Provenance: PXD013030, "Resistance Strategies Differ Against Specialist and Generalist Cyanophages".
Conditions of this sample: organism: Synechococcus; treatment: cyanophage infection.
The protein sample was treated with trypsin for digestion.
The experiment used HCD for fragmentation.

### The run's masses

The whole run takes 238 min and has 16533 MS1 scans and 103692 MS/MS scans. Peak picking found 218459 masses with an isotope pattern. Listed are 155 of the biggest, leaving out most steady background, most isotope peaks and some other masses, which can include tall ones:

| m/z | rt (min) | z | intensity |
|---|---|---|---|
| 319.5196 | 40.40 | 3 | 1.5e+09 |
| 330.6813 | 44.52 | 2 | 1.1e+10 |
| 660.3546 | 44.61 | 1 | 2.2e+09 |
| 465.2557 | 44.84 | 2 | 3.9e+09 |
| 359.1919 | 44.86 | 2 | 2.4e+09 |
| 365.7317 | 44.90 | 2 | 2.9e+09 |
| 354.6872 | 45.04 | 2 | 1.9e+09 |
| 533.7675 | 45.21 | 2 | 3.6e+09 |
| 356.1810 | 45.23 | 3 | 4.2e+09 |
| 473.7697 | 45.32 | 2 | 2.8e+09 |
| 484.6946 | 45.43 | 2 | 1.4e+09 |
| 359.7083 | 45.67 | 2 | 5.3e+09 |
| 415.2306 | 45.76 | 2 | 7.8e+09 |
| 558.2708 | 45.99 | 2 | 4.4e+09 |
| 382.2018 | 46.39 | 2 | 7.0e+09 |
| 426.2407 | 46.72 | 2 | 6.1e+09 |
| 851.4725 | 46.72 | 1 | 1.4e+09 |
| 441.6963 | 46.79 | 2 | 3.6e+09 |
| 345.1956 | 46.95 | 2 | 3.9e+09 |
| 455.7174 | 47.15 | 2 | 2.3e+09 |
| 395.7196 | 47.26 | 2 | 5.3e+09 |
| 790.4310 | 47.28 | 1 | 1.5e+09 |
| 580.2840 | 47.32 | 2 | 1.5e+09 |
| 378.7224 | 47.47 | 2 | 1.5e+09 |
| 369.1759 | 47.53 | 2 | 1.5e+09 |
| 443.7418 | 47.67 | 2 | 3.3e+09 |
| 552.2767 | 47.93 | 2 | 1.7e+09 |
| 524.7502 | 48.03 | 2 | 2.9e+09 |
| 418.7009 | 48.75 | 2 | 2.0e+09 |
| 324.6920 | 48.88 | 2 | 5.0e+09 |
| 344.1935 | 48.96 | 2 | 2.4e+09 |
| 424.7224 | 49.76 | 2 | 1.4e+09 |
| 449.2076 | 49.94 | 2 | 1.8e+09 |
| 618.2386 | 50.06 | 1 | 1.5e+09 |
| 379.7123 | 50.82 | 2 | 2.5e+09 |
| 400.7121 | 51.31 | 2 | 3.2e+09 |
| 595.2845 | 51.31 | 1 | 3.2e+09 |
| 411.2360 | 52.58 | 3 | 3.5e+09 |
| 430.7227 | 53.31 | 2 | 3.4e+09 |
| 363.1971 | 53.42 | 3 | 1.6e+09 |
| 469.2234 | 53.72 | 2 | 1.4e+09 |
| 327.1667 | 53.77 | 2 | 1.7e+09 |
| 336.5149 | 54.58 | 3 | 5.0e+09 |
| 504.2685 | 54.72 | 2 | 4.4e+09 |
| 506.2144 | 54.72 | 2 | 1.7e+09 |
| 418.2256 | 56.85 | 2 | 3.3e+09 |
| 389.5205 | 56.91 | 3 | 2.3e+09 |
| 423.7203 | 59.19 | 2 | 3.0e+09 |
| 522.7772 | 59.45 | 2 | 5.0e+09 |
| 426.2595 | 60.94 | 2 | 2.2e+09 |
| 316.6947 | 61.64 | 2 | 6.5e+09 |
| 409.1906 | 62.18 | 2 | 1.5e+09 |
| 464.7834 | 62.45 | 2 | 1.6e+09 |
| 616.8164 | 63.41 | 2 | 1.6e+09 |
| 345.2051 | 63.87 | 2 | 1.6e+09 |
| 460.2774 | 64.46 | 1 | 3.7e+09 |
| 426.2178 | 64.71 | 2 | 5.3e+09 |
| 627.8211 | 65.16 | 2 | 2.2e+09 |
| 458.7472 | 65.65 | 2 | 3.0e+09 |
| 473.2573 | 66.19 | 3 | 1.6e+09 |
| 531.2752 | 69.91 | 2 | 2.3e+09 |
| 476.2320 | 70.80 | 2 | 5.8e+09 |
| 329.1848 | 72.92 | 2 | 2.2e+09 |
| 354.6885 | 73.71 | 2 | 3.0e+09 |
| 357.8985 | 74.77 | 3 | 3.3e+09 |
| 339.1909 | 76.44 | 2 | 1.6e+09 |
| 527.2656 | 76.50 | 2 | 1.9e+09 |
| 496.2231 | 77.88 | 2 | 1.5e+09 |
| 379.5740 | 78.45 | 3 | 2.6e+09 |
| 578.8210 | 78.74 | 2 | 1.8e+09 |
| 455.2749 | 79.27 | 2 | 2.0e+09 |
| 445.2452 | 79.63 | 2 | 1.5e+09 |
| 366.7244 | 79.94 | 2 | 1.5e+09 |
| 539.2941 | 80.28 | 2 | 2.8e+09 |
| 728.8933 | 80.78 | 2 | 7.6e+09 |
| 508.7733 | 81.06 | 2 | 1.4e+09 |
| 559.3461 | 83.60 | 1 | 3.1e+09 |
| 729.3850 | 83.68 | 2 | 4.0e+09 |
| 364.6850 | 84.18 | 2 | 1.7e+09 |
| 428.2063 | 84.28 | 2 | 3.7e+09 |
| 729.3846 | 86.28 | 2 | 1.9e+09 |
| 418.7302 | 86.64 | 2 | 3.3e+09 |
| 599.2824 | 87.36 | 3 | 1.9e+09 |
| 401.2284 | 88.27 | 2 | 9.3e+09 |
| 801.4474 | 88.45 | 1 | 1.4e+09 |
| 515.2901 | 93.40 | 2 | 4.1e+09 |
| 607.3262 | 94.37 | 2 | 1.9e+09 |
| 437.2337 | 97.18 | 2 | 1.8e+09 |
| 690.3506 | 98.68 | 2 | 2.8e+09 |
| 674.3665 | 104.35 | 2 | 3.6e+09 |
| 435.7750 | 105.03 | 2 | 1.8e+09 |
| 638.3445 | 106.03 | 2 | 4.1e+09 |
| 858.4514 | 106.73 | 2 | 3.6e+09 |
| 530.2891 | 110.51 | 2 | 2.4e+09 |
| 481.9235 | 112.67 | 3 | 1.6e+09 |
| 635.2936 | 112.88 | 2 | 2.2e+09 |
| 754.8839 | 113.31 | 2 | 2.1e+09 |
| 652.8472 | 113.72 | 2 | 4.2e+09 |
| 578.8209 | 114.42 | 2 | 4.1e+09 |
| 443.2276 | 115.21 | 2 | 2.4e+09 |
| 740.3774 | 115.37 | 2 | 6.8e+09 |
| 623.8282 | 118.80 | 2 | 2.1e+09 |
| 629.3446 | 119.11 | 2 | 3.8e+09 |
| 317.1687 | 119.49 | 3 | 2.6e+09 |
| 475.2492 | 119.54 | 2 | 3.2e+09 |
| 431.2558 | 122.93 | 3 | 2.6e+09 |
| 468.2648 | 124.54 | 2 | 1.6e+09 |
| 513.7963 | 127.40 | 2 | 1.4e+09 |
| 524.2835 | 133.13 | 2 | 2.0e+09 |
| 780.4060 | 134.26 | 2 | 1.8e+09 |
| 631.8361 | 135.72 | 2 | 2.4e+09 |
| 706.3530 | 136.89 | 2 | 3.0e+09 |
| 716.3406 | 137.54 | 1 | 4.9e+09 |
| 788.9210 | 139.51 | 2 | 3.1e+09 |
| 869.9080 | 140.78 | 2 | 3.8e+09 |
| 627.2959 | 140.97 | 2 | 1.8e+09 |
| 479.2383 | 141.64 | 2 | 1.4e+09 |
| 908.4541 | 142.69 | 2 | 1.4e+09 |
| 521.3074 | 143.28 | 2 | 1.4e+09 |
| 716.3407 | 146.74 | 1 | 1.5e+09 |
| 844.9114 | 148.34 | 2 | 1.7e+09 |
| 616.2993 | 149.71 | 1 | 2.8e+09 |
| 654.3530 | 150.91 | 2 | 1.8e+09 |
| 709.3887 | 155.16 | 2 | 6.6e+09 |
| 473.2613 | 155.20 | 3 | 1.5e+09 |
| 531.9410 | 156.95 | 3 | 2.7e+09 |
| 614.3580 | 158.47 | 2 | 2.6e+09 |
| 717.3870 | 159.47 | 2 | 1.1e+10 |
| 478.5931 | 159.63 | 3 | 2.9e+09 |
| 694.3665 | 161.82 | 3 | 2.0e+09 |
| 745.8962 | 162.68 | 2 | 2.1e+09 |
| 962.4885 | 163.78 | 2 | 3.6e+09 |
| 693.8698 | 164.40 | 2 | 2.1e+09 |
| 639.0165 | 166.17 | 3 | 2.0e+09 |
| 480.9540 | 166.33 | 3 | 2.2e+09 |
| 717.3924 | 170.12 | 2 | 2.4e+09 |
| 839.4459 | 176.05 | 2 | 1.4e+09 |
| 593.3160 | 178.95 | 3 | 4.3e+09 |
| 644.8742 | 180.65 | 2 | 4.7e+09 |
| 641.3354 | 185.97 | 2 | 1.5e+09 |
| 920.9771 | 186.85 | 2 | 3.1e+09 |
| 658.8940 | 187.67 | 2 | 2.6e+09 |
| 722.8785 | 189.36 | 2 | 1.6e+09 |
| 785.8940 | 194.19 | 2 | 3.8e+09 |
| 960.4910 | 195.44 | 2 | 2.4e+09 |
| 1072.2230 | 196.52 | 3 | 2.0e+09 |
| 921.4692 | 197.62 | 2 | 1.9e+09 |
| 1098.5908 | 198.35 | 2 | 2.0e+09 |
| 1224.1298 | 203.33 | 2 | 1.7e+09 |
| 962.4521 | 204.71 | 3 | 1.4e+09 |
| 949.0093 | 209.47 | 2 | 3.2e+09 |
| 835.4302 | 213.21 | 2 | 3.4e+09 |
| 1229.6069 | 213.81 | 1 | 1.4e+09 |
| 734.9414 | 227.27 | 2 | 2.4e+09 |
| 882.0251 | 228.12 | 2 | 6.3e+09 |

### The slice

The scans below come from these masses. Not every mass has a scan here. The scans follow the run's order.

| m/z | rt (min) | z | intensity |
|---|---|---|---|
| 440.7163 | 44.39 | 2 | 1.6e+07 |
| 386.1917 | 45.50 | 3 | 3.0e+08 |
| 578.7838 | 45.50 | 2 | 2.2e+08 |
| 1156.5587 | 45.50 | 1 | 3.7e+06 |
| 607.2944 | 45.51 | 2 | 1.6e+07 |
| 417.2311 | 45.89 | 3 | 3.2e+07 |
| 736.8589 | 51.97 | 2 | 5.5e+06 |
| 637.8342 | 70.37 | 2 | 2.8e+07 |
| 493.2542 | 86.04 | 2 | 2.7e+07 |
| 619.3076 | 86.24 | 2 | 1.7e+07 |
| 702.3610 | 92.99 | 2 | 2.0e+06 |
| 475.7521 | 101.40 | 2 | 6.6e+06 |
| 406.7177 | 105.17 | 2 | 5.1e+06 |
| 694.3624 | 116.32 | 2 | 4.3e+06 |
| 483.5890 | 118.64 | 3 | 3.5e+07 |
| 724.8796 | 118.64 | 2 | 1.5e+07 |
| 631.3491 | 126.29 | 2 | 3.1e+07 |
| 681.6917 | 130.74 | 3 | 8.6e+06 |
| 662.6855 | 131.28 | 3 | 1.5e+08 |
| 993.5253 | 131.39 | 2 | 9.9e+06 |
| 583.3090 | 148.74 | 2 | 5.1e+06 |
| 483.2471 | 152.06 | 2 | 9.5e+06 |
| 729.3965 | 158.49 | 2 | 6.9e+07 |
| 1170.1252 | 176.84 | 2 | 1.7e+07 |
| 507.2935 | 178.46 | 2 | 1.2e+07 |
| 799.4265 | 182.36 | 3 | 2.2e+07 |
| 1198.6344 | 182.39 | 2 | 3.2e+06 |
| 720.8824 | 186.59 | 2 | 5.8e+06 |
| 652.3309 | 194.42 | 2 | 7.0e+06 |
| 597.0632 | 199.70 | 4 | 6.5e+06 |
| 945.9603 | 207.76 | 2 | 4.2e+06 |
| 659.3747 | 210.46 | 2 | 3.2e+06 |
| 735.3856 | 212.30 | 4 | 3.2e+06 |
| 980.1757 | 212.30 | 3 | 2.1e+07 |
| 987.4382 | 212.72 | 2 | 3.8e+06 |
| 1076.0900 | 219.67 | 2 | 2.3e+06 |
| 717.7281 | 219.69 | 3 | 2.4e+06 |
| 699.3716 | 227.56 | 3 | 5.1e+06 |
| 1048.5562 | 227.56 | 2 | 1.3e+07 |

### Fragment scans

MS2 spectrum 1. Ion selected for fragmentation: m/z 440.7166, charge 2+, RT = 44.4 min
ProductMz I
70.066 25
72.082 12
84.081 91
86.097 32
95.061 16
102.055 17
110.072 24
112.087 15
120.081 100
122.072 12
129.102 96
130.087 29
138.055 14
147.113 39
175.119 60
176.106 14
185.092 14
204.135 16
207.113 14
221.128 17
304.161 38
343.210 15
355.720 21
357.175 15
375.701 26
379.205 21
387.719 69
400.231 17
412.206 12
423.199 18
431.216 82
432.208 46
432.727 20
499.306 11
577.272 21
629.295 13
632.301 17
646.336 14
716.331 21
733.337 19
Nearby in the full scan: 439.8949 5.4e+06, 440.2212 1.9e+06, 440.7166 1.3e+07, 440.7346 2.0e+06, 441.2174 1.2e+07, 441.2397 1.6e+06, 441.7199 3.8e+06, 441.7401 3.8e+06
Putative peptide: FSGREER 95%
Fragment matches:
m/z 175.119: y1+
m/z 304.161: y2+
m/z 646.336: y5+
m/z 577.272: b5+
m/z 629.295: y5-NH3+
m/z 716.331: y6-NH3+
m/z 207.113: a2+
m/z 432.208: parent-NH3++
m/z 102.055: imm. E
m/z 112.087: imm. R-NH3
m/z 120.081: imm. F

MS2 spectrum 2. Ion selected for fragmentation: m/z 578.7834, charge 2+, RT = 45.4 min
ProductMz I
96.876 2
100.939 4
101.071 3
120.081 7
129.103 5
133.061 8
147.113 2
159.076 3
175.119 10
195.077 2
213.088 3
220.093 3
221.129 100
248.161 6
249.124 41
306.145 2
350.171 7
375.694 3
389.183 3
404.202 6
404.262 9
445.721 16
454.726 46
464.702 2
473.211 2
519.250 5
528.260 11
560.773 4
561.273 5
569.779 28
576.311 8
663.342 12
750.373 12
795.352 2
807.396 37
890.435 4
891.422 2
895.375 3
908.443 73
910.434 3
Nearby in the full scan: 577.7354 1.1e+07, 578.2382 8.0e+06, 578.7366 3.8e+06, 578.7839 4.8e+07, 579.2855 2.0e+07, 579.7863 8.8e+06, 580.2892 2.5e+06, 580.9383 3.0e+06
Putative peptide: TFTGSSGDTKR 99%
Fragment matches:
m/z 175.119: y1+
m/z 404.262: y3+
m/z 576.311: y5+
m/z 663.342: y6+
m/z 750.373: y7+
m/z 375.694: y7++
m/z 807.396: y8+
m/z 404.202: y8++
m/z 908.443: y9+
m/z 454.726: y9++
m/z 528.260: y10++
m/z 249.124: b2+
m/z 350.171: b3+
m/z 890.435: y9-H2O+
m/z 891.422: y9-NH3+
m/z 445.721: y9-H2O++
m/z 519.250: y10-H2O++
m/z 389.183: b4-H2O+
m/z 221.129: a2+
m/z 569.779: parent-H2O++
m/z 159.076: internal TG
m/z 306.145: internal FTG
m/z 120.081: imm. F

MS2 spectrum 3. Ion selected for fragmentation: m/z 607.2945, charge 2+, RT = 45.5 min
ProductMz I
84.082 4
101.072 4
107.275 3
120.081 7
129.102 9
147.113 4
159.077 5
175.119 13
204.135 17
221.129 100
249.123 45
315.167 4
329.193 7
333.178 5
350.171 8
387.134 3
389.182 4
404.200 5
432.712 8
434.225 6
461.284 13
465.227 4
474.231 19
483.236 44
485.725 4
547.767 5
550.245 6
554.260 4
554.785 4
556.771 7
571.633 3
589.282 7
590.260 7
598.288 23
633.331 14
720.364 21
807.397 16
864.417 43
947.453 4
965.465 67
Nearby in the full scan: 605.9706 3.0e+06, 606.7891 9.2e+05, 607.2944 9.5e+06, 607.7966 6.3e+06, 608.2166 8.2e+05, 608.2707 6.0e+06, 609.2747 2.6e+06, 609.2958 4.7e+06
Compared with scan 2, this peptide measures about 57.02 Da heavier. The peaks in common include that scan's b2+, b3+ and y1+. Shifted by that mass, divided by the ion's charge: that scan's y3+ to 461.284, y5+ to 633.331, y6+ to 720.364, y7+ to 807.397, y7++ to 404.200.
Putative peptide: TFTGSSGDTK[+57.0215]R 75%
Fragment matches:
m/z 175.119: y1+
m/z 461.284: y3+
m/z 633.331: y5+
m/z 720.364: y6+
m/z 807.397: y7+
m/z 404.200: y7++
m/z 864.417: y8+
m/z 432.712: y8++
m/z 965.465: y9+
m/z 483.236: y9++
m/z 556.771: y10++
m/z 249.123: b2+
m/z 350.171: b3+
m/z 947.453: y9-H2O+
m/z 474.231: y9-H2O++
m/z 547.767: y10-H2O++
m/z 389.182: b4-H2O+
m/z 221.129: a2+
m/z 598.288: parent-H2O++
m/z 159.077: internal TG
m/z 120.081: imm. F

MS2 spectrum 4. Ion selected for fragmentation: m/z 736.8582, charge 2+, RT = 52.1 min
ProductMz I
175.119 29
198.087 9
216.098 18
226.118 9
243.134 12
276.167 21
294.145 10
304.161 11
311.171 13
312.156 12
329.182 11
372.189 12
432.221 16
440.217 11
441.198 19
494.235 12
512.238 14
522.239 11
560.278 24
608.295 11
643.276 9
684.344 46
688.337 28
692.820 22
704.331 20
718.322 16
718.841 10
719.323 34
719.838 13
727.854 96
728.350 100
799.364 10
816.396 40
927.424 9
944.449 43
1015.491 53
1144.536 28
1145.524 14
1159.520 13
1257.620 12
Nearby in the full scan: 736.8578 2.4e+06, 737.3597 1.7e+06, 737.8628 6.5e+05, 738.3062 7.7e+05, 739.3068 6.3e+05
Putative peptide: QSLEAQQQQQER 99%
Fragment matches:
m/z 175.119: y1+
m/z 304.161: y2+
m/z 432.221: y3+
m/z 560.278: y4+
m/z 688.337: y5+
m/z 816.396: y6+
m/z 944.449: y7+
m/z 1015.491: y8+
m/z 1144.536: y9+
m/z 1257.620: y10+
m/z 216.098: b2+
m/z 329.182: b3+
m/z 799.364: y6-NH3+
m/z 927.424: y7-NH3+
m/z 198.087: b2-H2O+
m/z 311.171: b3-H2O+
m/z 312.156: b3-NH3+
m/z 440.217: b4-H2O+
m/z 441.198: b4-NH3+
m/z 512.238: b5-NH3+
m/z 727.854: parent-H2O++
m/z 728.350: parent-NH3++
m/z 243.134: internal LE

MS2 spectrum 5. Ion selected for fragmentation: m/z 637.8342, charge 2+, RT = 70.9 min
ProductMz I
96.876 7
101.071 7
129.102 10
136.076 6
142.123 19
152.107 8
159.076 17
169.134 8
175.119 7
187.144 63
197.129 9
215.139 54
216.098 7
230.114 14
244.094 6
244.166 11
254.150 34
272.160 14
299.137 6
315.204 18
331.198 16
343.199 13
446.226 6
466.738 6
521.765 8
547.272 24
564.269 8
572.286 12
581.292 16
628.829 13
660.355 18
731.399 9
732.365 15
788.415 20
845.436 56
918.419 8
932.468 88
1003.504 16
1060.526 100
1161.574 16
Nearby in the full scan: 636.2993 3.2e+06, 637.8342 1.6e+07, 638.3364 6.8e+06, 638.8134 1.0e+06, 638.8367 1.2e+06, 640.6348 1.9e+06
Putative peptide: LTGASGGAITDSPK 99%
Fragment matches:
m/z 244.166: y2+
m/z 331.198: y3+
m/z 446.226: y4+
m/z 547.272: y5+
m/z 660.355: y6+
m/z 731.399: y7+
m/z 788.415: y8+
m/z 845.436: y9+
m/z 932.468: y10+
m/z 466.738: y10++
m/z 1003.504: y11+
m/z 1060.526: y12+
m/z 1161.574: y13+
m/z 581.292: y13++
m/z 215.139: b2+
m/z 272.160: b3+
m/z 343.199: b4+
m/z 129.102: y1-H2O+
m/z 521.765: y12-H2O++
m/z 572.286: y13-H2O++
m/z 197.129: b2-H2O+
m/z 254.150: b3-H2O+
m/z 187.144: a2+
m/z 315.204: a4+
m/z 628.829: parent-H2O++
m/z 159.076: internal TG
m/z 216.098: internal GAS
m/z 230.114: internal TGA

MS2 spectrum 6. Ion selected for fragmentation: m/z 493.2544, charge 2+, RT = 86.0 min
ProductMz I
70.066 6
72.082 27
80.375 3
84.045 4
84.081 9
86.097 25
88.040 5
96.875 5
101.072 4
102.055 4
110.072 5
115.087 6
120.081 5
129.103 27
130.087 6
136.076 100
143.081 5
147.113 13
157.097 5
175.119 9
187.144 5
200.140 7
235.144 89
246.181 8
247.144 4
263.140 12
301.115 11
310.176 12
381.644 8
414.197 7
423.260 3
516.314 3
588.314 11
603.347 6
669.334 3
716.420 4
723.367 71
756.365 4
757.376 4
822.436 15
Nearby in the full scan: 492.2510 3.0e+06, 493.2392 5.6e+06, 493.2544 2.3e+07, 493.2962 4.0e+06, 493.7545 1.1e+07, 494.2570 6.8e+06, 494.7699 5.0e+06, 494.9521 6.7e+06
Putative peptide: YVGNELYK 99%
Fragment matches:
m/z 147.113: y1+
m/z 310.176: y2+
m/z 423.260: y3+
m/z 723.367: y6+
m/z 822.436: y7+
m/z 263.140: b2+
m/z 129.103: y1-H2O+
m/z 130.087: y1-NH3+
m/z 235.144: a2+
m/z 157.097: internal VG
m/z 301.115: internal GNE
m/z 414.197: internal GNEL
m/z 72.082: imm. V
m/z 84.045: imm. E-H2O
m/z 84.081: imm. K-NH3
m/z 86.097: imm. L/I
m/z 102.055: imm. E
m/z 136.076: imm. Y

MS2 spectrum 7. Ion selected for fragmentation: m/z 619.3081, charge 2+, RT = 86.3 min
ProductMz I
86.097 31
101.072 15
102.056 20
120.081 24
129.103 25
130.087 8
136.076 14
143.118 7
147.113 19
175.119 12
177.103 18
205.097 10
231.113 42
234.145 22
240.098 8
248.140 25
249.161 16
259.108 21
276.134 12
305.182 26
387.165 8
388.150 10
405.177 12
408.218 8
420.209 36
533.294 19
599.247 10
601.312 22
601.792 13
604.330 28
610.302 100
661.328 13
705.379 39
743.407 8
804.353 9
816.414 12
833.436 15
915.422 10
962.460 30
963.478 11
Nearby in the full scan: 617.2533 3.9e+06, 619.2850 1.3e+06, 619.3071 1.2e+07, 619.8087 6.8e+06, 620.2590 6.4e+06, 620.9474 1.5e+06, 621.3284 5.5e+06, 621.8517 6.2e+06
Putative peptide: QFEQTAIDASK 99%
Fragment matches:
m/z 147.113: y1+
m/z 234.145: y2+
m/z 305.182: y3+
m/z 420.209: y4+
m/z 533.294: y5+
m/z 604.330: y6+
m/z 705.379: y7+
m/z 833.436: y8+
m/z 276.134: b2+
m/z 405.177: b3+
m/z 129.103: y1-H2O+
m/z 130.087: y1-NH3+
m/z 816.414: y8-NH3+
m/z 408.218: y8-H2O++
m/z 259.108: b2-NH3+
m/z 387.165: b3-H2O+
m/z 388.150: b3-NH3+
m/z 915.422: b8-H2O+
m/z 101.072: a1+
m/z 248.140: a2+
m/z 610.302: parent-H2O++
m/z 86.097: imm. L/I
m/z 102.056: imm. E
m/z 120.081: imm. F

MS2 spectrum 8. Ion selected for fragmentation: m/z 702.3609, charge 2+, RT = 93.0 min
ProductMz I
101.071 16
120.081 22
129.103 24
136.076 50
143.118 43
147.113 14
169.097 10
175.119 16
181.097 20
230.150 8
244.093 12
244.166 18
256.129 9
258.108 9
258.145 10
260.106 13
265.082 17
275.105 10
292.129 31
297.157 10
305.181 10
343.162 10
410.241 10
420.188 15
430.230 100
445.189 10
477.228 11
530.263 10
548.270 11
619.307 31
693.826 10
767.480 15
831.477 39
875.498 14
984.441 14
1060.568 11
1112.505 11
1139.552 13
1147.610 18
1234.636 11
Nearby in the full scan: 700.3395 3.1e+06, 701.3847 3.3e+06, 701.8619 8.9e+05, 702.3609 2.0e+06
Putative peptide: VC[+57.0215]NAQPVVLM[+15.9949]TR 90%
Fragment matches:
m/z 175.119: y1+
m/z 831.477: y7+
m/z 260.106: b2+
m/z 445.189: b4+
m/z 767.480: y7-CH4SO+
m/z 101.071: imm. Q

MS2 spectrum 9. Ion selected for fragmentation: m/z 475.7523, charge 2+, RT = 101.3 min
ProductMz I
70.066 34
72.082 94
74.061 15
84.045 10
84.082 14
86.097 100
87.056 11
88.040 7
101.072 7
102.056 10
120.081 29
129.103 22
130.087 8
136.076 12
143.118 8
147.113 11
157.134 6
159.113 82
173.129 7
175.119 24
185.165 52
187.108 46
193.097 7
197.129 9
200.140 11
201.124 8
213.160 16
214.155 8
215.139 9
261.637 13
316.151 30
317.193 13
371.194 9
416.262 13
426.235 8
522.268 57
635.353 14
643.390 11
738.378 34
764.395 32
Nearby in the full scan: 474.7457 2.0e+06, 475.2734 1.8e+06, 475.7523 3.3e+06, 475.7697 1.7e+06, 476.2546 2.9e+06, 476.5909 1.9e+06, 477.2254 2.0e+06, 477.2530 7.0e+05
Putative peptide: SVEIPYSR 98%
Fragment matches:
m/z 175.119: y1+
m/z 522.268: y4+
m/z 261.637: y4++
m/z 635.353: y5+
m/z 764.395: y6+
m/z 187.108: b2+
m/z 316.151: b3+
m/z 159.113: a2+
m/z 70.066: imm. P
m/z 72.082: imm. V
m/z 84.045: imm. E-H2O
m/z 86.097: imm. L/I
m/z 102.056: imm. E
m/z 136.076: imm. Y

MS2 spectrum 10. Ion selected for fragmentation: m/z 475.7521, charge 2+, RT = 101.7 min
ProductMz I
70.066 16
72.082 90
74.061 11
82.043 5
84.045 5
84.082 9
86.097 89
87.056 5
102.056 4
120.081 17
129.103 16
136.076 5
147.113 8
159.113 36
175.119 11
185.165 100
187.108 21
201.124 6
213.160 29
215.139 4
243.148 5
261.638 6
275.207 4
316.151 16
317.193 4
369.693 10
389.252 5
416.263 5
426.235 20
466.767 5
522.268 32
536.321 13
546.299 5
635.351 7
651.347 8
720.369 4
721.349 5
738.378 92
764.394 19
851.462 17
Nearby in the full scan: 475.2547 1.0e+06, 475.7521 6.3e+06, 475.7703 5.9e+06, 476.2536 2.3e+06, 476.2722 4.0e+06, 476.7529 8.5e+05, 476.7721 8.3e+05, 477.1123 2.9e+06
The same precursor as scan 9 and at about the same time. The peaks in common include scan 9's b2+, b3+, y1+, y4+, y4++, y5+ and y6+.
Putative peptide: SVEIPYSR 98%
Fragment matches:
m/z 175.119: y1+
m/z 522.268: y4+
m/z 261.638: y4++
m/z 635.351: y5+
m/z 764.394: y6+
m/z 187.108: b2+
m/z 316.151: b3+
m/z 159.113: a2+
m/z 70.066: imm. P
m/z 72.082: imm. V
m/z 84.045: imm. E-H2O
m/z 86.097: imm. L/I
m/z 102.056: imm. E
m/z 136.076: imm. Y

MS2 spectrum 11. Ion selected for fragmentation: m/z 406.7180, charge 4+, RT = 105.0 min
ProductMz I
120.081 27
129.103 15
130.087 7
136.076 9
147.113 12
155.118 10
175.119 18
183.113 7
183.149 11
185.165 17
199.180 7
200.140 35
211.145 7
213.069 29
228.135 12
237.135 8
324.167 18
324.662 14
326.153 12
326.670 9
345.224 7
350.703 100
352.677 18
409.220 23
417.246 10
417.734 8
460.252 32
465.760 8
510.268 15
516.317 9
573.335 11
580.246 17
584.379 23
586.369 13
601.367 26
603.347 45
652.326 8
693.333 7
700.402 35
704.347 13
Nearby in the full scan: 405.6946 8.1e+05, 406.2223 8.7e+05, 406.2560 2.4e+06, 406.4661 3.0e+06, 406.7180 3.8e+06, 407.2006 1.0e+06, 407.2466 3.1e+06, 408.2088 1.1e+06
Putative peptide: VHGN[+0.9840]GNLLIGHAYTR at M+1 70% or VHGNGN[+0.9840]LLIGHAYTR at M+1 15%
Fragment matches, taking the likeliest candidate:
m/z 175.119: y1+
m/z 510.268: y4+
m/z 324.167: y5++
m/z 704.347: y6+
m/z 352.677: y6++
m/z 409.220: y7++
m/z 465.760: y8++
m/z 237.135: b2+
m/z 580.246: b6+
m/z 693.333: b7+
m/z 460.252: b9++
m/z 136.076: imm. Y

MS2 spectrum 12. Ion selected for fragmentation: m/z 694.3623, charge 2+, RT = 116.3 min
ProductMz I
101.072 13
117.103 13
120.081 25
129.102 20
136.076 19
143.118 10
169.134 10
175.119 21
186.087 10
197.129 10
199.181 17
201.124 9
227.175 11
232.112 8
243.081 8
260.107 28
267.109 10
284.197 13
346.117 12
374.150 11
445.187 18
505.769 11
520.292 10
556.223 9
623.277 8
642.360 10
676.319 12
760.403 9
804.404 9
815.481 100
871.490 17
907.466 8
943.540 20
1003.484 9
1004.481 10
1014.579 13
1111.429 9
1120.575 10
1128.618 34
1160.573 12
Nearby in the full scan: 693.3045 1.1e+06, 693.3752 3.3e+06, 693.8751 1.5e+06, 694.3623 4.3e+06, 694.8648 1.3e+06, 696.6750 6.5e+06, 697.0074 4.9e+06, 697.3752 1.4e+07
Compared with scan 8, this peptide measures about 16.00 Da lighter. Shared peaks include that scan's b2+, b4+ and y1+. Moved by the same mass: that scan's y7+ to 815.481.
Putative peptide: VC[+57.0215]NAQPVVLMTR 99%
Fragment matches:
m/z 175.119: y1+
m/z 520.292: y4+
m/z 815.481: y7+
m/z 943.540: y8+
m/z 1014.579: y9+
m/z 1128.618: y10+
m/z 260.107: b2+
m/z 374.150: b3+
m/z 445.187: b4+
m/z 556.223: b5-NH3+
m/z 232.112: a2+
m/z 169.134: internal PV-CO
m/z 186.087: internal NA
m/z 197.129: internal PV
m/z 346.117: internal C[+57.0215]NA
m/z 101.072: imm. Q

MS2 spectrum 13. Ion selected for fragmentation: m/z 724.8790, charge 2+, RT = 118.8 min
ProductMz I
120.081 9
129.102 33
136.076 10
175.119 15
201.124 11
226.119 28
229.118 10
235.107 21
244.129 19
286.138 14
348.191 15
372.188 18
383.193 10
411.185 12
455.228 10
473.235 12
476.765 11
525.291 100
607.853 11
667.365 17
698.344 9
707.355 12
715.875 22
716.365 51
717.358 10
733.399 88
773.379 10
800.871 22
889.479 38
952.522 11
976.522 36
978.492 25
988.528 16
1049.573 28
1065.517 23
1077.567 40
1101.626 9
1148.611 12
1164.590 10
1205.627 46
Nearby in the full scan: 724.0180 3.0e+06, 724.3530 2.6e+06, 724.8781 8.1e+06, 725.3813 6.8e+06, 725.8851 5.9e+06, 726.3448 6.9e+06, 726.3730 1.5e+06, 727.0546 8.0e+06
Putative peptide: DKGATSGVPFNLSR 99%
Fragment matches:
m/z 175.119: y1+
m/z 733.399: y6+
m/z 976.522: y9+
m/z 1077.567: y10+
m/z 1148.611: y11+
m/z 1205.627: y12+
m/z 667.365: y13++
m/z 244.129: b2+
m/z 372.188: b4+
m/z 473.235: b5+
m/z 226.119: b2-H2O+
m/z 455.228: b5-H2O+
m/z 698.344: b8-H2O+
m/z 715.875: parent-H2O++
m/z 201.124: internal LS
m/z 120.081: imm. F

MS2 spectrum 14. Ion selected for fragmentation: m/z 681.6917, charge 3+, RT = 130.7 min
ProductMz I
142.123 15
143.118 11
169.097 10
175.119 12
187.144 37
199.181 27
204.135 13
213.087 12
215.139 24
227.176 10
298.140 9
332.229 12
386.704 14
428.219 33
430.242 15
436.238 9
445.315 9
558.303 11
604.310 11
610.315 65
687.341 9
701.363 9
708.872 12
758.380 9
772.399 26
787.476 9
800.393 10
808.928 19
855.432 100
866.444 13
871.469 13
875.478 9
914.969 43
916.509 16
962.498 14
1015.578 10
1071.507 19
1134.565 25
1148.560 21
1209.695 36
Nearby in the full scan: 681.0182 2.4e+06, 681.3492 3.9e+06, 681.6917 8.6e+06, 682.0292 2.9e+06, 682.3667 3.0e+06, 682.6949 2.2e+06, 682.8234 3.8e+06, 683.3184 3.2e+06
Putative peptide: LTPDSIDQSAVEDQVIKK[+57.0215] 65% or LTPDSIDQSAVEDQVIK[+57.0215]K 10%
The doubt is over which residue is modified.
Fragment matches, taking the likeliest candidate:
m/z 204.135: y1+
m/z 332.229: y2+
m/z 445.315: y3+
m/z 787.476: y6+
m/z 916.509: y7+
m/z 1015.578: y8+
m/z 708.872: y12++
m/z 808.928: y14++
m/z 866.444: y15++
m/z 914.969: y16++
m/z 610.315: y16+++
m/z 215.139: b2+
m/z 187.144: a2+

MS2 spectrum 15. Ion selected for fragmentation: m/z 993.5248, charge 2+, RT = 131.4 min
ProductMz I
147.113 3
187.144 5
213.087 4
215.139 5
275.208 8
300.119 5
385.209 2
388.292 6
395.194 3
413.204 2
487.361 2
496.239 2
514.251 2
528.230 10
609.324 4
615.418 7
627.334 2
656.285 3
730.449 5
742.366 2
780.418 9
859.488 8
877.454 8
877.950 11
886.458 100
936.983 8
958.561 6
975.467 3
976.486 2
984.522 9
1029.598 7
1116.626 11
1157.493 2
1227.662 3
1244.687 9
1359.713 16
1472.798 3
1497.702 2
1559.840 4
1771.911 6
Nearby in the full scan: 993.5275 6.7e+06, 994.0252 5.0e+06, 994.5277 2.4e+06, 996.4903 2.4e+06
Putative peptide: LTPDSIDQSAVEDQVIKK 99%
Fragment matches:
m/z 147.113: y1+
m/z 275.208: y2+
m/z 388.292: y3+
m/z 487.361: y4+
m/z 615.418: y5+
m/z 730.449: y6+
m/z 859.488: y7+
m/z 958.561: y8+
m/z 1029.598: y9+
m/z 1116.626: y10+
m/z 1244.687: y11+
m/z 1359.713: y12+
m/z 1472.798: y13+
m/z 1559.840: y14+
m/z 780.418: y14++
m/z 1771.911: y16+
m/z 886.458: y16++
m/z 936.983: y17++
m/z 215.139: b2+
m/z 514.251: b5+
m/z 627.334: b6+
m/z 742.366: b7+
m/z 1227.662: y11-NH3+
m/z 877.454: y16-H2O++
m/z 877.950: y16-NH3++
m/z 496.239: b5-H2O+
m/z 609.324: b6-H2O+
m/z 187.144: a2+
m/z 984.522: parent-H2O++
m/z 213.087: internal PD
m/z 300.119: internal PDS
m/z 413.204: internal PDSI
m/z 528.230: internal PDSID
m/z 656.285: internal PDSIDQ

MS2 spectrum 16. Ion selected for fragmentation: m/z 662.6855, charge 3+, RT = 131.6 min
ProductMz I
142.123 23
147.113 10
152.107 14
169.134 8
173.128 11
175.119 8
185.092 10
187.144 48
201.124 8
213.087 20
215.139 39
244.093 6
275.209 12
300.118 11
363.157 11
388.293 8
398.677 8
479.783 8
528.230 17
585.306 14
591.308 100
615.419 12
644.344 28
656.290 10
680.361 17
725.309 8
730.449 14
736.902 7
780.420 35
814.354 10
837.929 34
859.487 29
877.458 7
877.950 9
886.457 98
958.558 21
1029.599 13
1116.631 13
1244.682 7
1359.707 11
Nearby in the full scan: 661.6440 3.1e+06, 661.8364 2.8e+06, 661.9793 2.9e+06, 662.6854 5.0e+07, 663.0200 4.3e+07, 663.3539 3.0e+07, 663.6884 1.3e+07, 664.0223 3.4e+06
The same neutral mass as scan 15, in a different charge state and at about the same time. The peaks in common include scan 15's y7+, y8+, y9+, y10+, y11+, y12+, y14++ and y16++.
Putative peptide: LTPDSIDQSAVEDQVIKK 99%
Fragment matches:
m/z 147.113: y1+
m/z 275.209: y2+
m/z 388.293: y3+
m/z 615.419: y5+
m/z 730.449: y6+
m/z 859.487: y7+
m/z 958.558: y8+
m/z 479.783: y8++
m/z 1029.599: y9+
m/z 1116.631: y10+
m/z 1244.682: y11+
m/z 1359.707: y12+
m/z 680.361: y12++
m/z 736.902: y13++
m/z 780.420: y14++
m/z 837.929: y15++
m/z 886.457: y16++
m/z 591.308: y16+++
m/z 215.139: b2+
m/z 877.458: y16-H2O++
m/z 877.950: y16-NH3++
m/z 187.144: a2+
m/z 173.128: internal SI-CO
m/z 185.092: internal PD-CO
m/z 201.124: internal SI
m/z 213.087: internal PD
m/z 244.093: internal DQ
m/z 300.118: internal PDS
m/z 528.230: internal PDSID
m/z 656.290: internal PDSIDQ

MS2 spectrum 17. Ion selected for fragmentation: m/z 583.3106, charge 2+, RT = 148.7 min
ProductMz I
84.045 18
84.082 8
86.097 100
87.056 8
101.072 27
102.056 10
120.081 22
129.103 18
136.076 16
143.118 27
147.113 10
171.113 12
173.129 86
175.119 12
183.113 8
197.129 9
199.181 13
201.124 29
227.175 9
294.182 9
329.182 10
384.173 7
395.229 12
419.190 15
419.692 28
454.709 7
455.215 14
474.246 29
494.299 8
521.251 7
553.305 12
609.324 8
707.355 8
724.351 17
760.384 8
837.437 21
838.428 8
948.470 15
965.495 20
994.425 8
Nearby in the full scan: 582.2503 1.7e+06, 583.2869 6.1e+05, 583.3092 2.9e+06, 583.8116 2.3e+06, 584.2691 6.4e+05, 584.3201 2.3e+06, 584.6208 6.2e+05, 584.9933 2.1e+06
Putative peptide: SIQLDDVTFK 99%
Fragment matches:
m/z 147.113: y1+
m/z 294.182: y2+
m/z 395.229: y3+
m/z 494.299: y4+
m/z 609.324: y5+
m/z 724.351: y6+
m/z 837.437: y7+
m/z 965.495: y8+
m/z 201.124: b2+
m/z 329.182: b3+
m/z 129.103: y1-H2O+
m/z 948.470: y8-NH3+
m/z 474.246: y8-H2O++
m/z 183.113: b2-H2O+
m/z 173.129: a2+
m/z 84.045: imm. Q-NH3
m/z 84.082: imm. K-NH3
m/z 86.097: imm. L/I
m/z 101.072: imm. Q
m/z 120.081: imm. F

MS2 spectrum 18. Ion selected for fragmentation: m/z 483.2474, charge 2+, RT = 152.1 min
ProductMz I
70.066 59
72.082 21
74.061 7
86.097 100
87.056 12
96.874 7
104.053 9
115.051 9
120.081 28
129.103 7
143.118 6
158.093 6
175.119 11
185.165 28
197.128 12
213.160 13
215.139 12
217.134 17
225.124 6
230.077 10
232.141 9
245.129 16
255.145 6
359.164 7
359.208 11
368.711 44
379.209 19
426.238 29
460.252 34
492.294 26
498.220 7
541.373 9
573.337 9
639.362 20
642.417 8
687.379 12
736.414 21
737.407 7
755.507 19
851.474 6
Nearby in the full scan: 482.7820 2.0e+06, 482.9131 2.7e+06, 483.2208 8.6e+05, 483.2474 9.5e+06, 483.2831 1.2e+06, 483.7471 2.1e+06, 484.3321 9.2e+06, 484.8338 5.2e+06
Putative peptide: GGDPFLFGR 95%
Fragment matches:
m/z 175.119: y1+
m/z 232.141: y2+
m/z 379.209: y3+
m/z 492.294: y4+
m/z 639.362: y5+
m/z 736.414: y6+
m/z 368.711: y6++
m/z 115.051: b2+
m/z 230.077: b3+
m/z 158.093: y1-NH3+
m/z 87.056: a2+
m/z 217.134: internal PF-CO
m/z 245.129: internal PF
m/z 70.066: imm. P
m/z 86.097: imm. L/I
m/z 120.081: imm. F

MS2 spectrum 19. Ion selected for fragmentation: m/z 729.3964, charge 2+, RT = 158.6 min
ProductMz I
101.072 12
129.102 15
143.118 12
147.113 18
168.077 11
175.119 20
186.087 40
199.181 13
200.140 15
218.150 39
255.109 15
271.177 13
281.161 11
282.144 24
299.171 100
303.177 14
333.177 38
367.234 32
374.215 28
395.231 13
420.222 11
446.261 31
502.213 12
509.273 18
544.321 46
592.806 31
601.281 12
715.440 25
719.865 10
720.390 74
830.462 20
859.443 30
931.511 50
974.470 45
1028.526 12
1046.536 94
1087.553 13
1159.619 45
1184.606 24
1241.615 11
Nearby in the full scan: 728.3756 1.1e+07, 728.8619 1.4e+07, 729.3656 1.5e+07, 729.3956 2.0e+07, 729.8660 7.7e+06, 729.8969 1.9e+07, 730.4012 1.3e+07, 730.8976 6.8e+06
Putative peptide: QGLIDTDGIVIDAK 99%
Fragment matches:
m/z 147.113: y1+
m/z 218.150: y2+
m/z 333.177: y3+
m/z 446.261: y4+
m/z 715.440: y7+
m/z 830.462: y8+
m/z 931.511: y9+
m/z 1046.536: y10+
m/z 1159.619: y11+
m/z 186.087: b2+
m/z 299.171: b3+
m/z 129.102: y1-H2O+
m/z 200.140: y2-H2O+
m/z 1028.526: y10-H2O+
m/z 168.077: b2-H2O+
m/z 281.161: b3-H2O+
m/z 282.144: b3-NH3+
m/z 395.231: b4-NH3+
m/z 509.273: b5-H2O+
m/z 101.072: a1+
m/z 271.177: a3+
m/z 720.390: parent-H2O++

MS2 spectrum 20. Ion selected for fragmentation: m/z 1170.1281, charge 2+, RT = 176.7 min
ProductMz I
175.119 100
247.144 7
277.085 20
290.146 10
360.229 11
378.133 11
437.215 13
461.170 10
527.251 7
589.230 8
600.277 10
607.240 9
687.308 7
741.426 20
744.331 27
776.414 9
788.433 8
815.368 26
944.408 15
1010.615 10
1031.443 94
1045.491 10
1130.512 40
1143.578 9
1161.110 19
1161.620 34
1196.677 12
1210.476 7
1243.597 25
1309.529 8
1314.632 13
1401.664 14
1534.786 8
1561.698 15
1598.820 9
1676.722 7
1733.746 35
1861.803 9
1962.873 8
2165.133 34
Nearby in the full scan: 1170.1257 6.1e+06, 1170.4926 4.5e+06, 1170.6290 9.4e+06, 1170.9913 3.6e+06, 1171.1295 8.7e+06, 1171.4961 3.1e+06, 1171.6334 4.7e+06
Putative peptide: FVLIGSGNPEEGELRPQLLDR 90%
Fragment matches:
m/z 175.119: y1+
m/z 290.146: y2+
m/z 741.426: y6+
m/z 1010.615: y8+
m/z 1196.677: y10+
m/z 776.414: y13++
m/z 247.144: b2+
m/z 360.229: b3+
m/z 788.433: b8+
m/z 1143.578: b11+
m/z 1598.820: b15+
m/z 2165.133: b20+
m/z 1534.786: y13-NH3+
m/z 1161.110: parent-H2O++
m/z 1161.620: parent-NH3++
Probable co-eluting peptide: M[+15.9949]ETTQGDC[+57.0215]SALVSEAGSYFDR/2 at m/z 1170.49, with b2+ 277.085, b3+ 378.133, y3+ 437.215, y4+ 600.277, b5+ 607.240, y5+ 687.308, y6+ 744.331, y7+ 815.368, y8+ 944.408, y9+ 1031.443, y10+ 1130.512, b11+ 1210.476, y11+ 1243.597, y12+ 1314.632, y13+ 1401.664, y14+ 1561.698, y15+ 1676.722, y16+ 1733.746, y17+ 1861.803

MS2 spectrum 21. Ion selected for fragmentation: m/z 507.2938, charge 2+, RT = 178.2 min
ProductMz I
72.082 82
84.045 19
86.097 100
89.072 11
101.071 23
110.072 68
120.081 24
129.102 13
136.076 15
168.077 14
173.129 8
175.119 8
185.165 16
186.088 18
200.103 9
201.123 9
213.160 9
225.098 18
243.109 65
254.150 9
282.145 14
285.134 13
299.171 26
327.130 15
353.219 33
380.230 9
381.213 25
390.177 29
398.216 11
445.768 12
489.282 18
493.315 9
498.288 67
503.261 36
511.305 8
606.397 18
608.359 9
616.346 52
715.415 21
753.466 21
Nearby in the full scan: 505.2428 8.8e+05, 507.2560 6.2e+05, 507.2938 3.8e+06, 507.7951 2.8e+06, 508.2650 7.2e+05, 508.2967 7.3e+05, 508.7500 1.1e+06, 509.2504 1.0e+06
Putative peptide: QGLVLLFHS 99%
Fragment matches:
m/z 243.109: y2+
m/z 390.177: y3+
m/z 503.261: y4+
m/z 616.346: y5+
m/z 715.415: y6+
m/z 186.088: b2+
m/z 299.171: b3+
m/z 225.098: y2-H2O+
m/z 168.077: b2-H2O+
m/z 282.145: b3-NH3+
m/z 380.230: b4-H2O+
m/z 381.213: b4-NH3+
m/z 493.315: b5-H2O+
m/z 606.397: b6-H2O+
m/z 753.466: b7-H2O+
m/z 445.768: b8-H2O++
m/z 101.071: a1+
m/z 498.288: parent-H2O++
m/z 185.165: internal LV-CO
m/z 213.160: internal LV
m/z 285.134: internal FH
m/z 398.216: internal LFH
m/z 511.305: internal LLFH
m/z 72.082: imm. V
m/z 84.045: imm. Q-NH3
m/z 86.097: imm. L/I
m/z 110.072: imm. H
m/z 120.081: imm. F

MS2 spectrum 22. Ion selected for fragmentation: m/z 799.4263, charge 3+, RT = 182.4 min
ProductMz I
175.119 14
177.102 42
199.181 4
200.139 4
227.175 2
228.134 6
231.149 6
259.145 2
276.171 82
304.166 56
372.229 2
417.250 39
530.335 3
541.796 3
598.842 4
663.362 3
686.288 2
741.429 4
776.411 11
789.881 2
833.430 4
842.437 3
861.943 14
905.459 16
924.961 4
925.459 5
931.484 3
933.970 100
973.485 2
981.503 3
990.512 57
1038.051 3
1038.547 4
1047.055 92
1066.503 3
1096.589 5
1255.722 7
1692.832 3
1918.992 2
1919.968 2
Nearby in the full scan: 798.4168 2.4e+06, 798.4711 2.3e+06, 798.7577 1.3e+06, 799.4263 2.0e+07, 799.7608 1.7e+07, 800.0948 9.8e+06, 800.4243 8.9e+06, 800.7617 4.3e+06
Relative to scan 20, this peptide measures about 57.02 Da heavier. The peaks in common include scan 20's y1+, y6+ and y13++. Shifted by that mass: that scan's b2+ to 304.166, b3+ to 417.250.
Putative peptide: [+57.0215]-FVLIGSGNPEEGELRPQLLDR 85%
Fragment matches:
m/z 175.119: y1+
m/z 741.429: y6+
m/z 598.842: y10++
m/z 663.362: y11++
m/z 776.411: y13++
m/z 833.430: y14++
m/z 861.943: y15++
m/z 905.459: y16++
m/z 933.970: y17++
m/z 990.512: y18++
m/z 1047.055: y19++
m/z 1096.589: y20++
m/z 304.166: b2+
m/z 417.250: b3+
m/z 530.335: b4+
m/z 924.961: y17-H2O++
m/z 925.459: y17-NH3++
m/z 981.503: y18-H2O++
m/z 1038.051: y19-H2O++
m/z 1038.547: y19-NH3++
m/z 177.102: a1+
m/z 276.171: a2+
m/z 199.181: internal LI-CO
m/z 227.175: internal LI

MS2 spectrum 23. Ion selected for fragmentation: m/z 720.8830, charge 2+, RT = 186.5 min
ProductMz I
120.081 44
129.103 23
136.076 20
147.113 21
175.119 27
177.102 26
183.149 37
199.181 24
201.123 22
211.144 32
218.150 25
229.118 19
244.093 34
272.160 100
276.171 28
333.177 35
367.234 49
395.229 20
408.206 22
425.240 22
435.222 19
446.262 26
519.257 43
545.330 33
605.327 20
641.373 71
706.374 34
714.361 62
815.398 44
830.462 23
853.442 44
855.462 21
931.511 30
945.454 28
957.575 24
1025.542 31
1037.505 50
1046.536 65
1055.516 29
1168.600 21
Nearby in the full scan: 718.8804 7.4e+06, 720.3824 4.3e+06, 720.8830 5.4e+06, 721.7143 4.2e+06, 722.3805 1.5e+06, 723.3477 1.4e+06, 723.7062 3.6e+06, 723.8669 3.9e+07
Compared with scan 19, this peptide measures about 17.03 Da lighter. Shared peaks include scan 19's y1+, y2+, y3+, y4+, y8+, y9+ and y10+.
Putative peptide: [-17.0265]-QGLIDTDGIVIDAK 99%
Fragment matches:
m/z 147.113: y1+
m/z 218.150: y2+
m/z 333.177: y3+
m/z 446.262: y4+
m/z 545.330: y5+
m/z 830.462: y8+
m/z 931.511: y9+
m/z 1046.536: y10+
m/z 395.229: b4+
m/z 129.103: y1-H2O+
m/z 201.123: y2-NH3+
m/z 367.234: a4+

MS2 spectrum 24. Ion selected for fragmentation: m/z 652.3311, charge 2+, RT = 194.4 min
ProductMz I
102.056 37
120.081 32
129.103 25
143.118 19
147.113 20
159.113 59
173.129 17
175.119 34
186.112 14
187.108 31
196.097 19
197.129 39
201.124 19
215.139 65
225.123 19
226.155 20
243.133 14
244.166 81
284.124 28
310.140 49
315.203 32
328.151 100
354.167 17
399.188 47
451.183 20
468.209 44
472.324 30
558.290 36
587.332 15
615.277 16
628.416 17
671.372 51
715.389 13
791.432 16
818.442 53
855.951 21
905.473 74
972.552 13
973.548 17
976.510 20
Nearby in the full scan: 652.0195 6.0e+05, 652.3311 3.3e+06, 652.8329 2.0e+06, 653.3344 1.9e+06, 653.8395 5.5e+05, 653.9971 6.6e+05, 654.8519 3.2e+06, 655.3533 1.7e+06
Putative peptide: not identified

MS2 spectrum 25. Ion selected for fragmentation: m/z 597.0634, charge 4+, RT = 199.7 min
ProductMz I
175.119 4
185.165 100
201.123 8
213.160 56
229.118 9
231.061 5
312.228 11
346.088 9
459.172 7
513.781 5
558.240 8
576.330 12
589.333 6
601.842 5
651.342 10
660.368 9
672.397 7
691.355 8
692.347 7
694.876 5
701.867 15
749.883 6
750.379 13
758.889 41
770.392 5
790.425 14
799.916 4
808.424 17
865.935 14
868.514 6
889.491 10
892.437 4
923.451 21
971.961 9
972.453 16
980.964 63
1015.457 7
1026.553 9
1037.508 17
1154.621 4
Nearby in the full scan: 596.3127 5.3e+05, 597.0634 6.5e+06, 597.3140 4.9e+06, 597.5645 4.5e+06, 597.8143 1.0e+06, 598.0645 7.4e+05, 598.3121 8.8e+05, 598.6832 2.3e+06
Putative peptide: VIVLDDDVNTFQHVVDC[+57.0215]LRK 99%
Fragment matches:
m/z 576.330: y4+
m/z 691.355: y5+
m/z 790.425: y6+
m/z 889.491: y7+
m/z 1026.553: y8+
m/z 513.781: y8++
m/z 1154.621: y9+
m/z 651.342: y10++
m/z 701.867: y11++
m/z 758.889: y12++
m/z 808.424: y13++
m/z 865.935: y14++
m/z 923.451: y15++
m/z 980.964: y16++
m/z 1037.508: y17++
m/z 213.160: b2+
m/z 312.228: b3+
m/z 770.392: b7+
m/z 749.883: y12-H2O++
m/z 750.379: y12-NH3++
m/z 799.916: y13-NH3++
m/z 971.961: y16-H2O++
m/z 972.453: y16-NH3++
m/z 185.165: a2+
m/z 201.123: internal LD-CO
m/z 229.118: internal LD
m/z 231.061: internal DD
m/z 346.088: internal DDD
m/z 459.172: internal LDDD

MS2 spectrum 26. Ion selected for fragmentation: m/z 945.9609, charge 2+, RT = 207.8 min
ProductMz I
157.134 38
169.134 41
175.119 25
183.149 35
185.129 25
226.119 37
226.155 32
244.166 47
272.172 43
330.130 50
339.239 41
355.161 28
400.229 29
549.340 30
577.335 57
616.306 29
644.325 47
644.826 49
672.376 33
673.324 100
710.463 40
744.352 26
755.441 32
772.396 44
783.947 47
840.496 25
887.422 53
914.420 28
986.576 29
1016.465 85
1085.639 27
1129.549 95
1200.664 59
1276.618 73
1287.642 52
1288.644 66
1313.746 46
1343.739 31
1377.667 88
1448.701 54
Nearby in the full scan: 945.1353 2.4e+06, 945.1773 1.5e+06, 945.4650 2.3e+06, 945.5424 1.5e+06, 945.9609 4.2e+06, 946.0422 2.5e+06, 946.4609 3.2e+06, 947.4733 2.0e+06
Putative peptide: EAELATFLEDVGSEQPR 99%
Fragment matches:
m/z 175.119: y1+
m/z 272.172: y2+
m/z 400.229: y3+
m/z 616.306: y5+
m/z 673.324: y6+
m/z 772.396: y7+
m/z 887.422: y8+
m/z 1016.465: y9+
m/z 1129.549: y10+
m/z 1276.618: y11+
m/z 1377.667: y12+
m/z 1448.701: y13+
m/z 330.130: b3+
m/z 744.352: b7-H2O+
m/z 157.134: internal LA-CO
m/z 185.129: internal LA
m/z 226.119: internal QP
m/z 355.161: internal EQP

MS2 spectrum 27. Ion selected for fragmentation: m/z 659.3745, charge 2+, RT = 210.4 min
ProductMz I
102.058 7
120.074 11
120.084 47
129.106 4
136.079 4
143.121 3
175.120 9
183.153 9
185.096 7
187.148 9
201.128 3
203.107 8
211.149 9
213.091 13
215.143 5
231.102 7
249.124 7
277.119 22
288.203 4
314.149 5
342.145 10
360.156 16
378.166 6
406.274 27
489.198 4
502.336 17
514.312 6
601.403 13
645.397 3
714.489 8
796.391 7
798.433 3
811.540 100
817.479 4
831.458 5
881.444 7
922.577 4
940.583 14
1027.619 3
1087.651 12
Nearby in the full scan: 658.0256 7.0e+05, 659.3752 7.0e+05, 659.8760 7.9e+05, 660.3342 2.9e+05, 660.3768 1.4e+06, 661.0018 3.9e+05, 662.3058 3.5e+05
Putative peptide: ETFEPLVTLLR 99%
Fragment matches:
m/z 175.120: y1+
m/z 288.203: y2+
m/z 502.336: y4+
m/z 601.403: y5+
m/z 714.489: y6+
m/z 811.540: y7+
m/z 406.274: y7++
m/z 940.583: y8+
m/z 1087.651: y9+
m/z 378.166: b3+
m/z 922.577: y8-H2O+
m/z 360.156: b3-H2O+
m/z 489.198: b4-H2O+
m/z 249.124: internal TF
m/z 277.119: internal FE

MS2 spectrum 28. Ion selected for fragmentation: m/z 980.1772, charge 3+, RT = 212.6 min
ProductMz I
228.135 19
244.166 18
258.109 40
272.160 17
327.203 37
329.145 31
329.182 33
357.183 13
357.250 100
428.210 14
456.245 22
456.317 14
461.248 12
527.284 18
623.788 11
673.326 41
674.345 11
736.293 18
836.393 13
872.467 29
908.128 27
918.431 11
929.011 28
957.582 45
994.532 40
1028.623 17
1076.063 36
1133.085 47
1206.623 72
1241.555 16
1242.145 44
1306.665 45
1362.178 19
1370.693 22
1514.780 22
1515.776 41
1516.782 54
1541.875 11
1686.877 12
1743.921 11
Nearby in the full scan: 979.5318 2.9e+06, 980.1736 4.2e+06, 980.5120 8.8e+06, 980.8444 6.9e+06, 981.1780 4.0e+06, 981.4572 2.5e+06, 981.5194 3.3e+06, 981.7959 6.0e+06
Putative peptide: VVQEAFNYMLSDAAQDKAPSLGFVPLK 99%
Fragment matches:
m/z 357.250: y3+
m/z 456.317: y4+
m/z 957.582: y9+
m/z 1028.623: y10+
m/z 1541.875: y15+
m/z 1743.921: y17+
m/z 872.467: y17++
m/z 929.011: y18++
m/z 994.532: y19++
m/z 1076.063: y20++
m/z 1133.085: y21++
m/z 1206.623: y22++
m/z 1242.145: y23++
m/z 1306.665: y24++
m/z 1370.693: y25++
m/z 327.203: b3+
m/z 456.245: b4+
m/z 527.284: b5+
m/z 674.345: b6+
m/z 1362.178: y25-NH3++
m/z 228.135: internal VQ
m/z 258.109: internal QE
m/z 329.145: internal QEA

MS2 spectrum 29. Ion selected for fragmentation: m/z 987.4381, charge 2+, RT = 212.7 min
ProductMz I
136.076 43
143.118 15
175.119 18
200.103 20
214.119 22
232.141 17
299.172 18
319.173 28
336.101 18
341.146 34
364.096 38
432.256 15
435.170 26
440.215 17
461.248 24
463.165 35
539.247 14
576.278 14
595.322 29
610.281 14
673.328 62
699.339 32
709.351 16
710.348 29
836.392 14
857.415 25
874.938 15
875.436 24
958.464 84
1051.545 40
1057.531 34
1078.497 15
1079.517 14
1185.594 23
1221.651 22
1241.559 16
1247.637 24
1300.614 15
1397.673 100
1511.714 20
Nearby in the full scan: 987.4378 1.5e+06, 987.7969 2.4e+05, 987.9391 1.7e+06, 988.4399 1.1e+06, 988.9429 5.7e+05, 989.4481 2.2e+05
Putative peptide: C[+39.9949]GYVNPDQVTFDYLSGR 70%
Fragment matches:
m/z 175.119: y1+
m/z 232.141: y2+
m/z 319.173: y3+
m/z 432.256: y4+
m/z 595.322: y5+
m/z 710.348: y6+
m/z 857.415: y7+
m/z 958.464: y8+
m/z 1057.531: y9+
m/z 1185.594: y10+
m/z 1300.614: y11+
m/z 1397.673: y12+
m/z 699.339: y12++
m/z 1511.714: y13+
m/z 364.096: b3+
m/z 463.165: b4+
m/z 336.101: a3+
m/z 435.170: a4+
m/z 214.119: internal VN
m/z 341.146: internal PDQ
m/z 440.215: internal PDQV
m/z 539.247: internal FDYL
m/z 136.076: imm. Y

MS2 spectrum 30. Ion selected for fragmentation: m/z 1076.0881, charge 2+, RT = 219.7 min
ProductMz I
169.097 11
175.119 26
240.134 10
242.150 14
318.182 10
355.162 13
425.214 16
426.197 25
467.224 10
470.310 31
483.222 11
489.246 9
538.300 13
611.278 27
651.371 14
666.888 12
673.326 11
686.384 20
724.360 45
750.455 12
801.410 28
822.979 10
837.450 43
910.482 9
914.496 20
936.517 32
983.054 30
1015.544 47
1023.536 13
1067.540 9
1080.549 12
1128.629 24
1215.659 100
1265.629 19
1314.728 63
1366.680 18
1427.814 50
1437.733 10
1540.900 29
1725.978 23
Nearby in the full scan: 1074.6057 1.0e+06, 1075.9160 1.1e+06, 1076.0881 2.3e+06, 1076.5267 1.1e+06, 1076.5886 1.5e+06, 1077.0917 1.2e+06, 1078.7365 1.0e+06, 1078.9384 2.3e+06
Putative peptide: ADPAAGQLLVSLTIDSEPVVR 99%
Fragment matches:
m/z 175.119: y1+
m/z 470.310: y4+
m/z 686.384: y6+
m/z 801.410: y7+
m/z 914.496: y8+
m/z 1015.544: y9+
m/z 1128.629: y10+
m/z 1215.659: y11+
m/z 1314.728: y12+
m/z 1427.814: y13+
m/z 1540.900: y14+
m/z 1725.978: y16+
m/z 983.054: y19++
m/z 355.162: b4+
m/z 426.197: b5+
m/z 483.222: b6+
m/z 611.278: b7+
m/z 724.360: b8+
m/z 837.450: b9+
m/z 936.517: b10+
m/z 169.097: internal PA
m/z 240.134: internal PAA
m/z 242.150: internal QL
m/z 425.214: internal PAAGQ
m/z 538.300: internal PAAGQL

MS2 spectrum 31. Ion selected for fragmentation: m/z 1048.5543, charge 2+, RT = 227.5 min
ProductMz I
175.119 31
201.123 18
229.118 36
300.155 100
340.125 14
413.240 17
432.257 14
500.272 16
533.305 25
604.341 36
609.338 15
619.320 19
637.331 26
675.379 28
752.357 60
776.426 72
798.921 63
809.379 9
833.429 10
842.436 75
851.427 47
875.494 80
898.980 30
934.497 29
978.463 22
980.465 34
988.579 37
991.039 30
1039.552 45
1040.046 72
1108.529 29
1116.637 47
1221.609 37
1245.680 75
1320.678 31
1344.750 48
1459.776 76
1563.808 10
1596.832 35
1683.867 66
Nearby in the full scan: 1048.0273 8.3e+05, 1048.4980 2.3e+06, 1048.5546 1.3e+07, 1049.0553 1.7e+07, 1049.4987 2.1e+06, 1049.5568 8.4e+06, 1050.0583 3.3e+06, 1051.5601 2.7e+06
Putative peptide: DLAISHDVEQIVTAATSAVR 99%
Fragment matches:
m/z 175.119: y1+
m/z 432.257: y4+
m/z 533.305: y5+
m/z 604.341: y6+
m/z 675.379: y7+
m/z 776.426: y8+
m/z 875.494: y9+
m/z 988.579: y10+
m/z 1116.637: y11+
m/z 1245.680: y12+
m/z 1344.750: y13+
m/z 1459.776: y14+
m/z 1596.832: y15+
m/z 798.921: y15++
m/z 1683.867: y16+
m/z 842.436: y16++
m/z 898.980: y17++
m/z 934.497: y18++
m/z 991.039: y19++
m/z 229.118: b2+
m/z 300.155: b3+
m/z 413.240: b4+
m/z 500.272: b5+
m/z 637.331: b6+
m/z 752.357: b7+
m/z 851.427: b8+
m/z 980.465: b9+
m/z 1108.529: b10+
m/z 1221.609: b11+
m/z 1320.678: b12+
m/z 1563.808: b15+
m/z 619.320: b6-H2O+
m/z 201.123: a2+
m/z 609.338: a6+
m/z 1039.552: parent-H2O++
m/z 1040.046: parent-NH3++
m/z 340.125: internal SHD

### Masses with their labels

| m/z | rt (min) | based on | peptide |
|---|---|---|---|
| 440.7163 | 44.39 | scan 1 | FSGREER |
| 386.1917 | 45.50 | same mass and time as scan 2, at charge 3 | TFTGSSGDTKR |
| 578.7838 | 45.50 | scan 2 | TFTGSSGDTKR |
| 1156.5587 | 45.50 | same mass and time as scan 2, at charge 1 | TFTGSSGDTKR |
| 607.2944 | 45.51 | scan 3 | TFTGSSGDTK[+57.0215]R (uncertain) |
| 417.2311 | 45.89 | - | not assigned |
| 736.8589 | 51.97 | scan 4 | QSLEAQQQQQER |
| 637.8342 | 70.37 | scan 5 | LTGASGGAITDSPK |
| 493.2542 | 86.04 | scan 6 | YVGNELYK |
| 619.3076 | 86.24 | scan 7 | QFEQTAIDASK |
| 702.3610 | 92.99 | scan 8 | VC[+57.0215]NAQPVVLM[+15.9949]TR |
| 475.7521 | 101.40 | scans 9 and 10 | SVEIPYSR |
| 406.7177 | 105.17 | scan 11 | VHGN[+0.9840]GNLLIGHAYTR at M+1 (uncertain) |
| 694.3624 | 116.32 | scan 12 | VC[+57.0215]NAQPVVLMTR |
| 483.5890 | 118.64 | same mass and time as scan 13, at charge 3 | DKGATSGVPFNLSR |
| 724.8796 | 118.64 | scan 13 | DKGATSGVPFNLSR |
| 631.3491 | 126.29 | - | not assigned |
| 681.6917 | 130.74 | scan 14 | LTPDSIDQSAVEDQVIKK[+57.0215] (uncertain) |
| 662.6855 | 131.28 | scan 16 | LTPDSIDQSAVEDQVIKK |
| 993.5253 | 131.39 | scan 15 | LTPDSIDQSAVEDQVIKK |
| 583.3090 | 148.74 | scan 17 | SIQLDDVTFK |
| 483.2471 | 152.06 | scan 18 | GGDPFLFGR |
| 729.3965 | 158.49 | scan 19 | QGLIDTDGIVIDAK |
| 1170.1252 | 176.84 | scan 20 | FVLIGSGNPEEGELRPQLLDR |
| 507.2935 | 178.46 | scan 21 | QGLVLLFHS |
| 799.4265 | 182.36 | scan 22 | [+57.0215]-FVLIGSGNPEEGELRPQLLDR |
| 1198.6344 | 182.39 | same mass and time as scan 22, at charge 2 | [+57.0215]-FVLIGSGNPEEGELRPQLLDR |
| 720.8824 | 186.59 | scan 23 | [-17.0265]-QGLIDTDGIVIDAK |
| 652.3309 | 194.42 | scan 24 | not assigned |
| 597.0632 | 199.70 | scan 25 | VIVLDDDVNTFQHVVDC[+57.0215]LRK |
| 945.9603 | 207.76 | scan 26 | EAELATFLEDVGSEQPR |
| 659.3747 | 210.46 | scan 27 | ETFEPLVTLLR |
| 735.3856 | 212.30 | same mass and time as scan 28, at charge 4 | VVQEAFNYMLSDAAQDKAPSLGFVPLK |
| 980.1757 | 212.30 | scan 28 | VVQEAFNYMLSDAAQDKAPSLGFVPLK |
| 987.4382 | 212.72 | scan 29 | C[+39.9949]GYVNPDQVTFDYLSGR (uncertain) |
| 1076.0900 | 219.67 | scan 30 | ADPAAGQLLVSLTIDSEPVVR |
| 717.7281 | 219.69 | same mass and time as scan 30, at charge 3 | ADPAAGQLLVSLTIDSEPVVR |
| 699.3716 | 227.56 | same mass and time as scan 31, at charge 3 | DLAISHDVEQIVTAATSAVR |
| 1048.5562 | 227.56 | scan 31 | DLAISHDVEQIVTAATSAVR |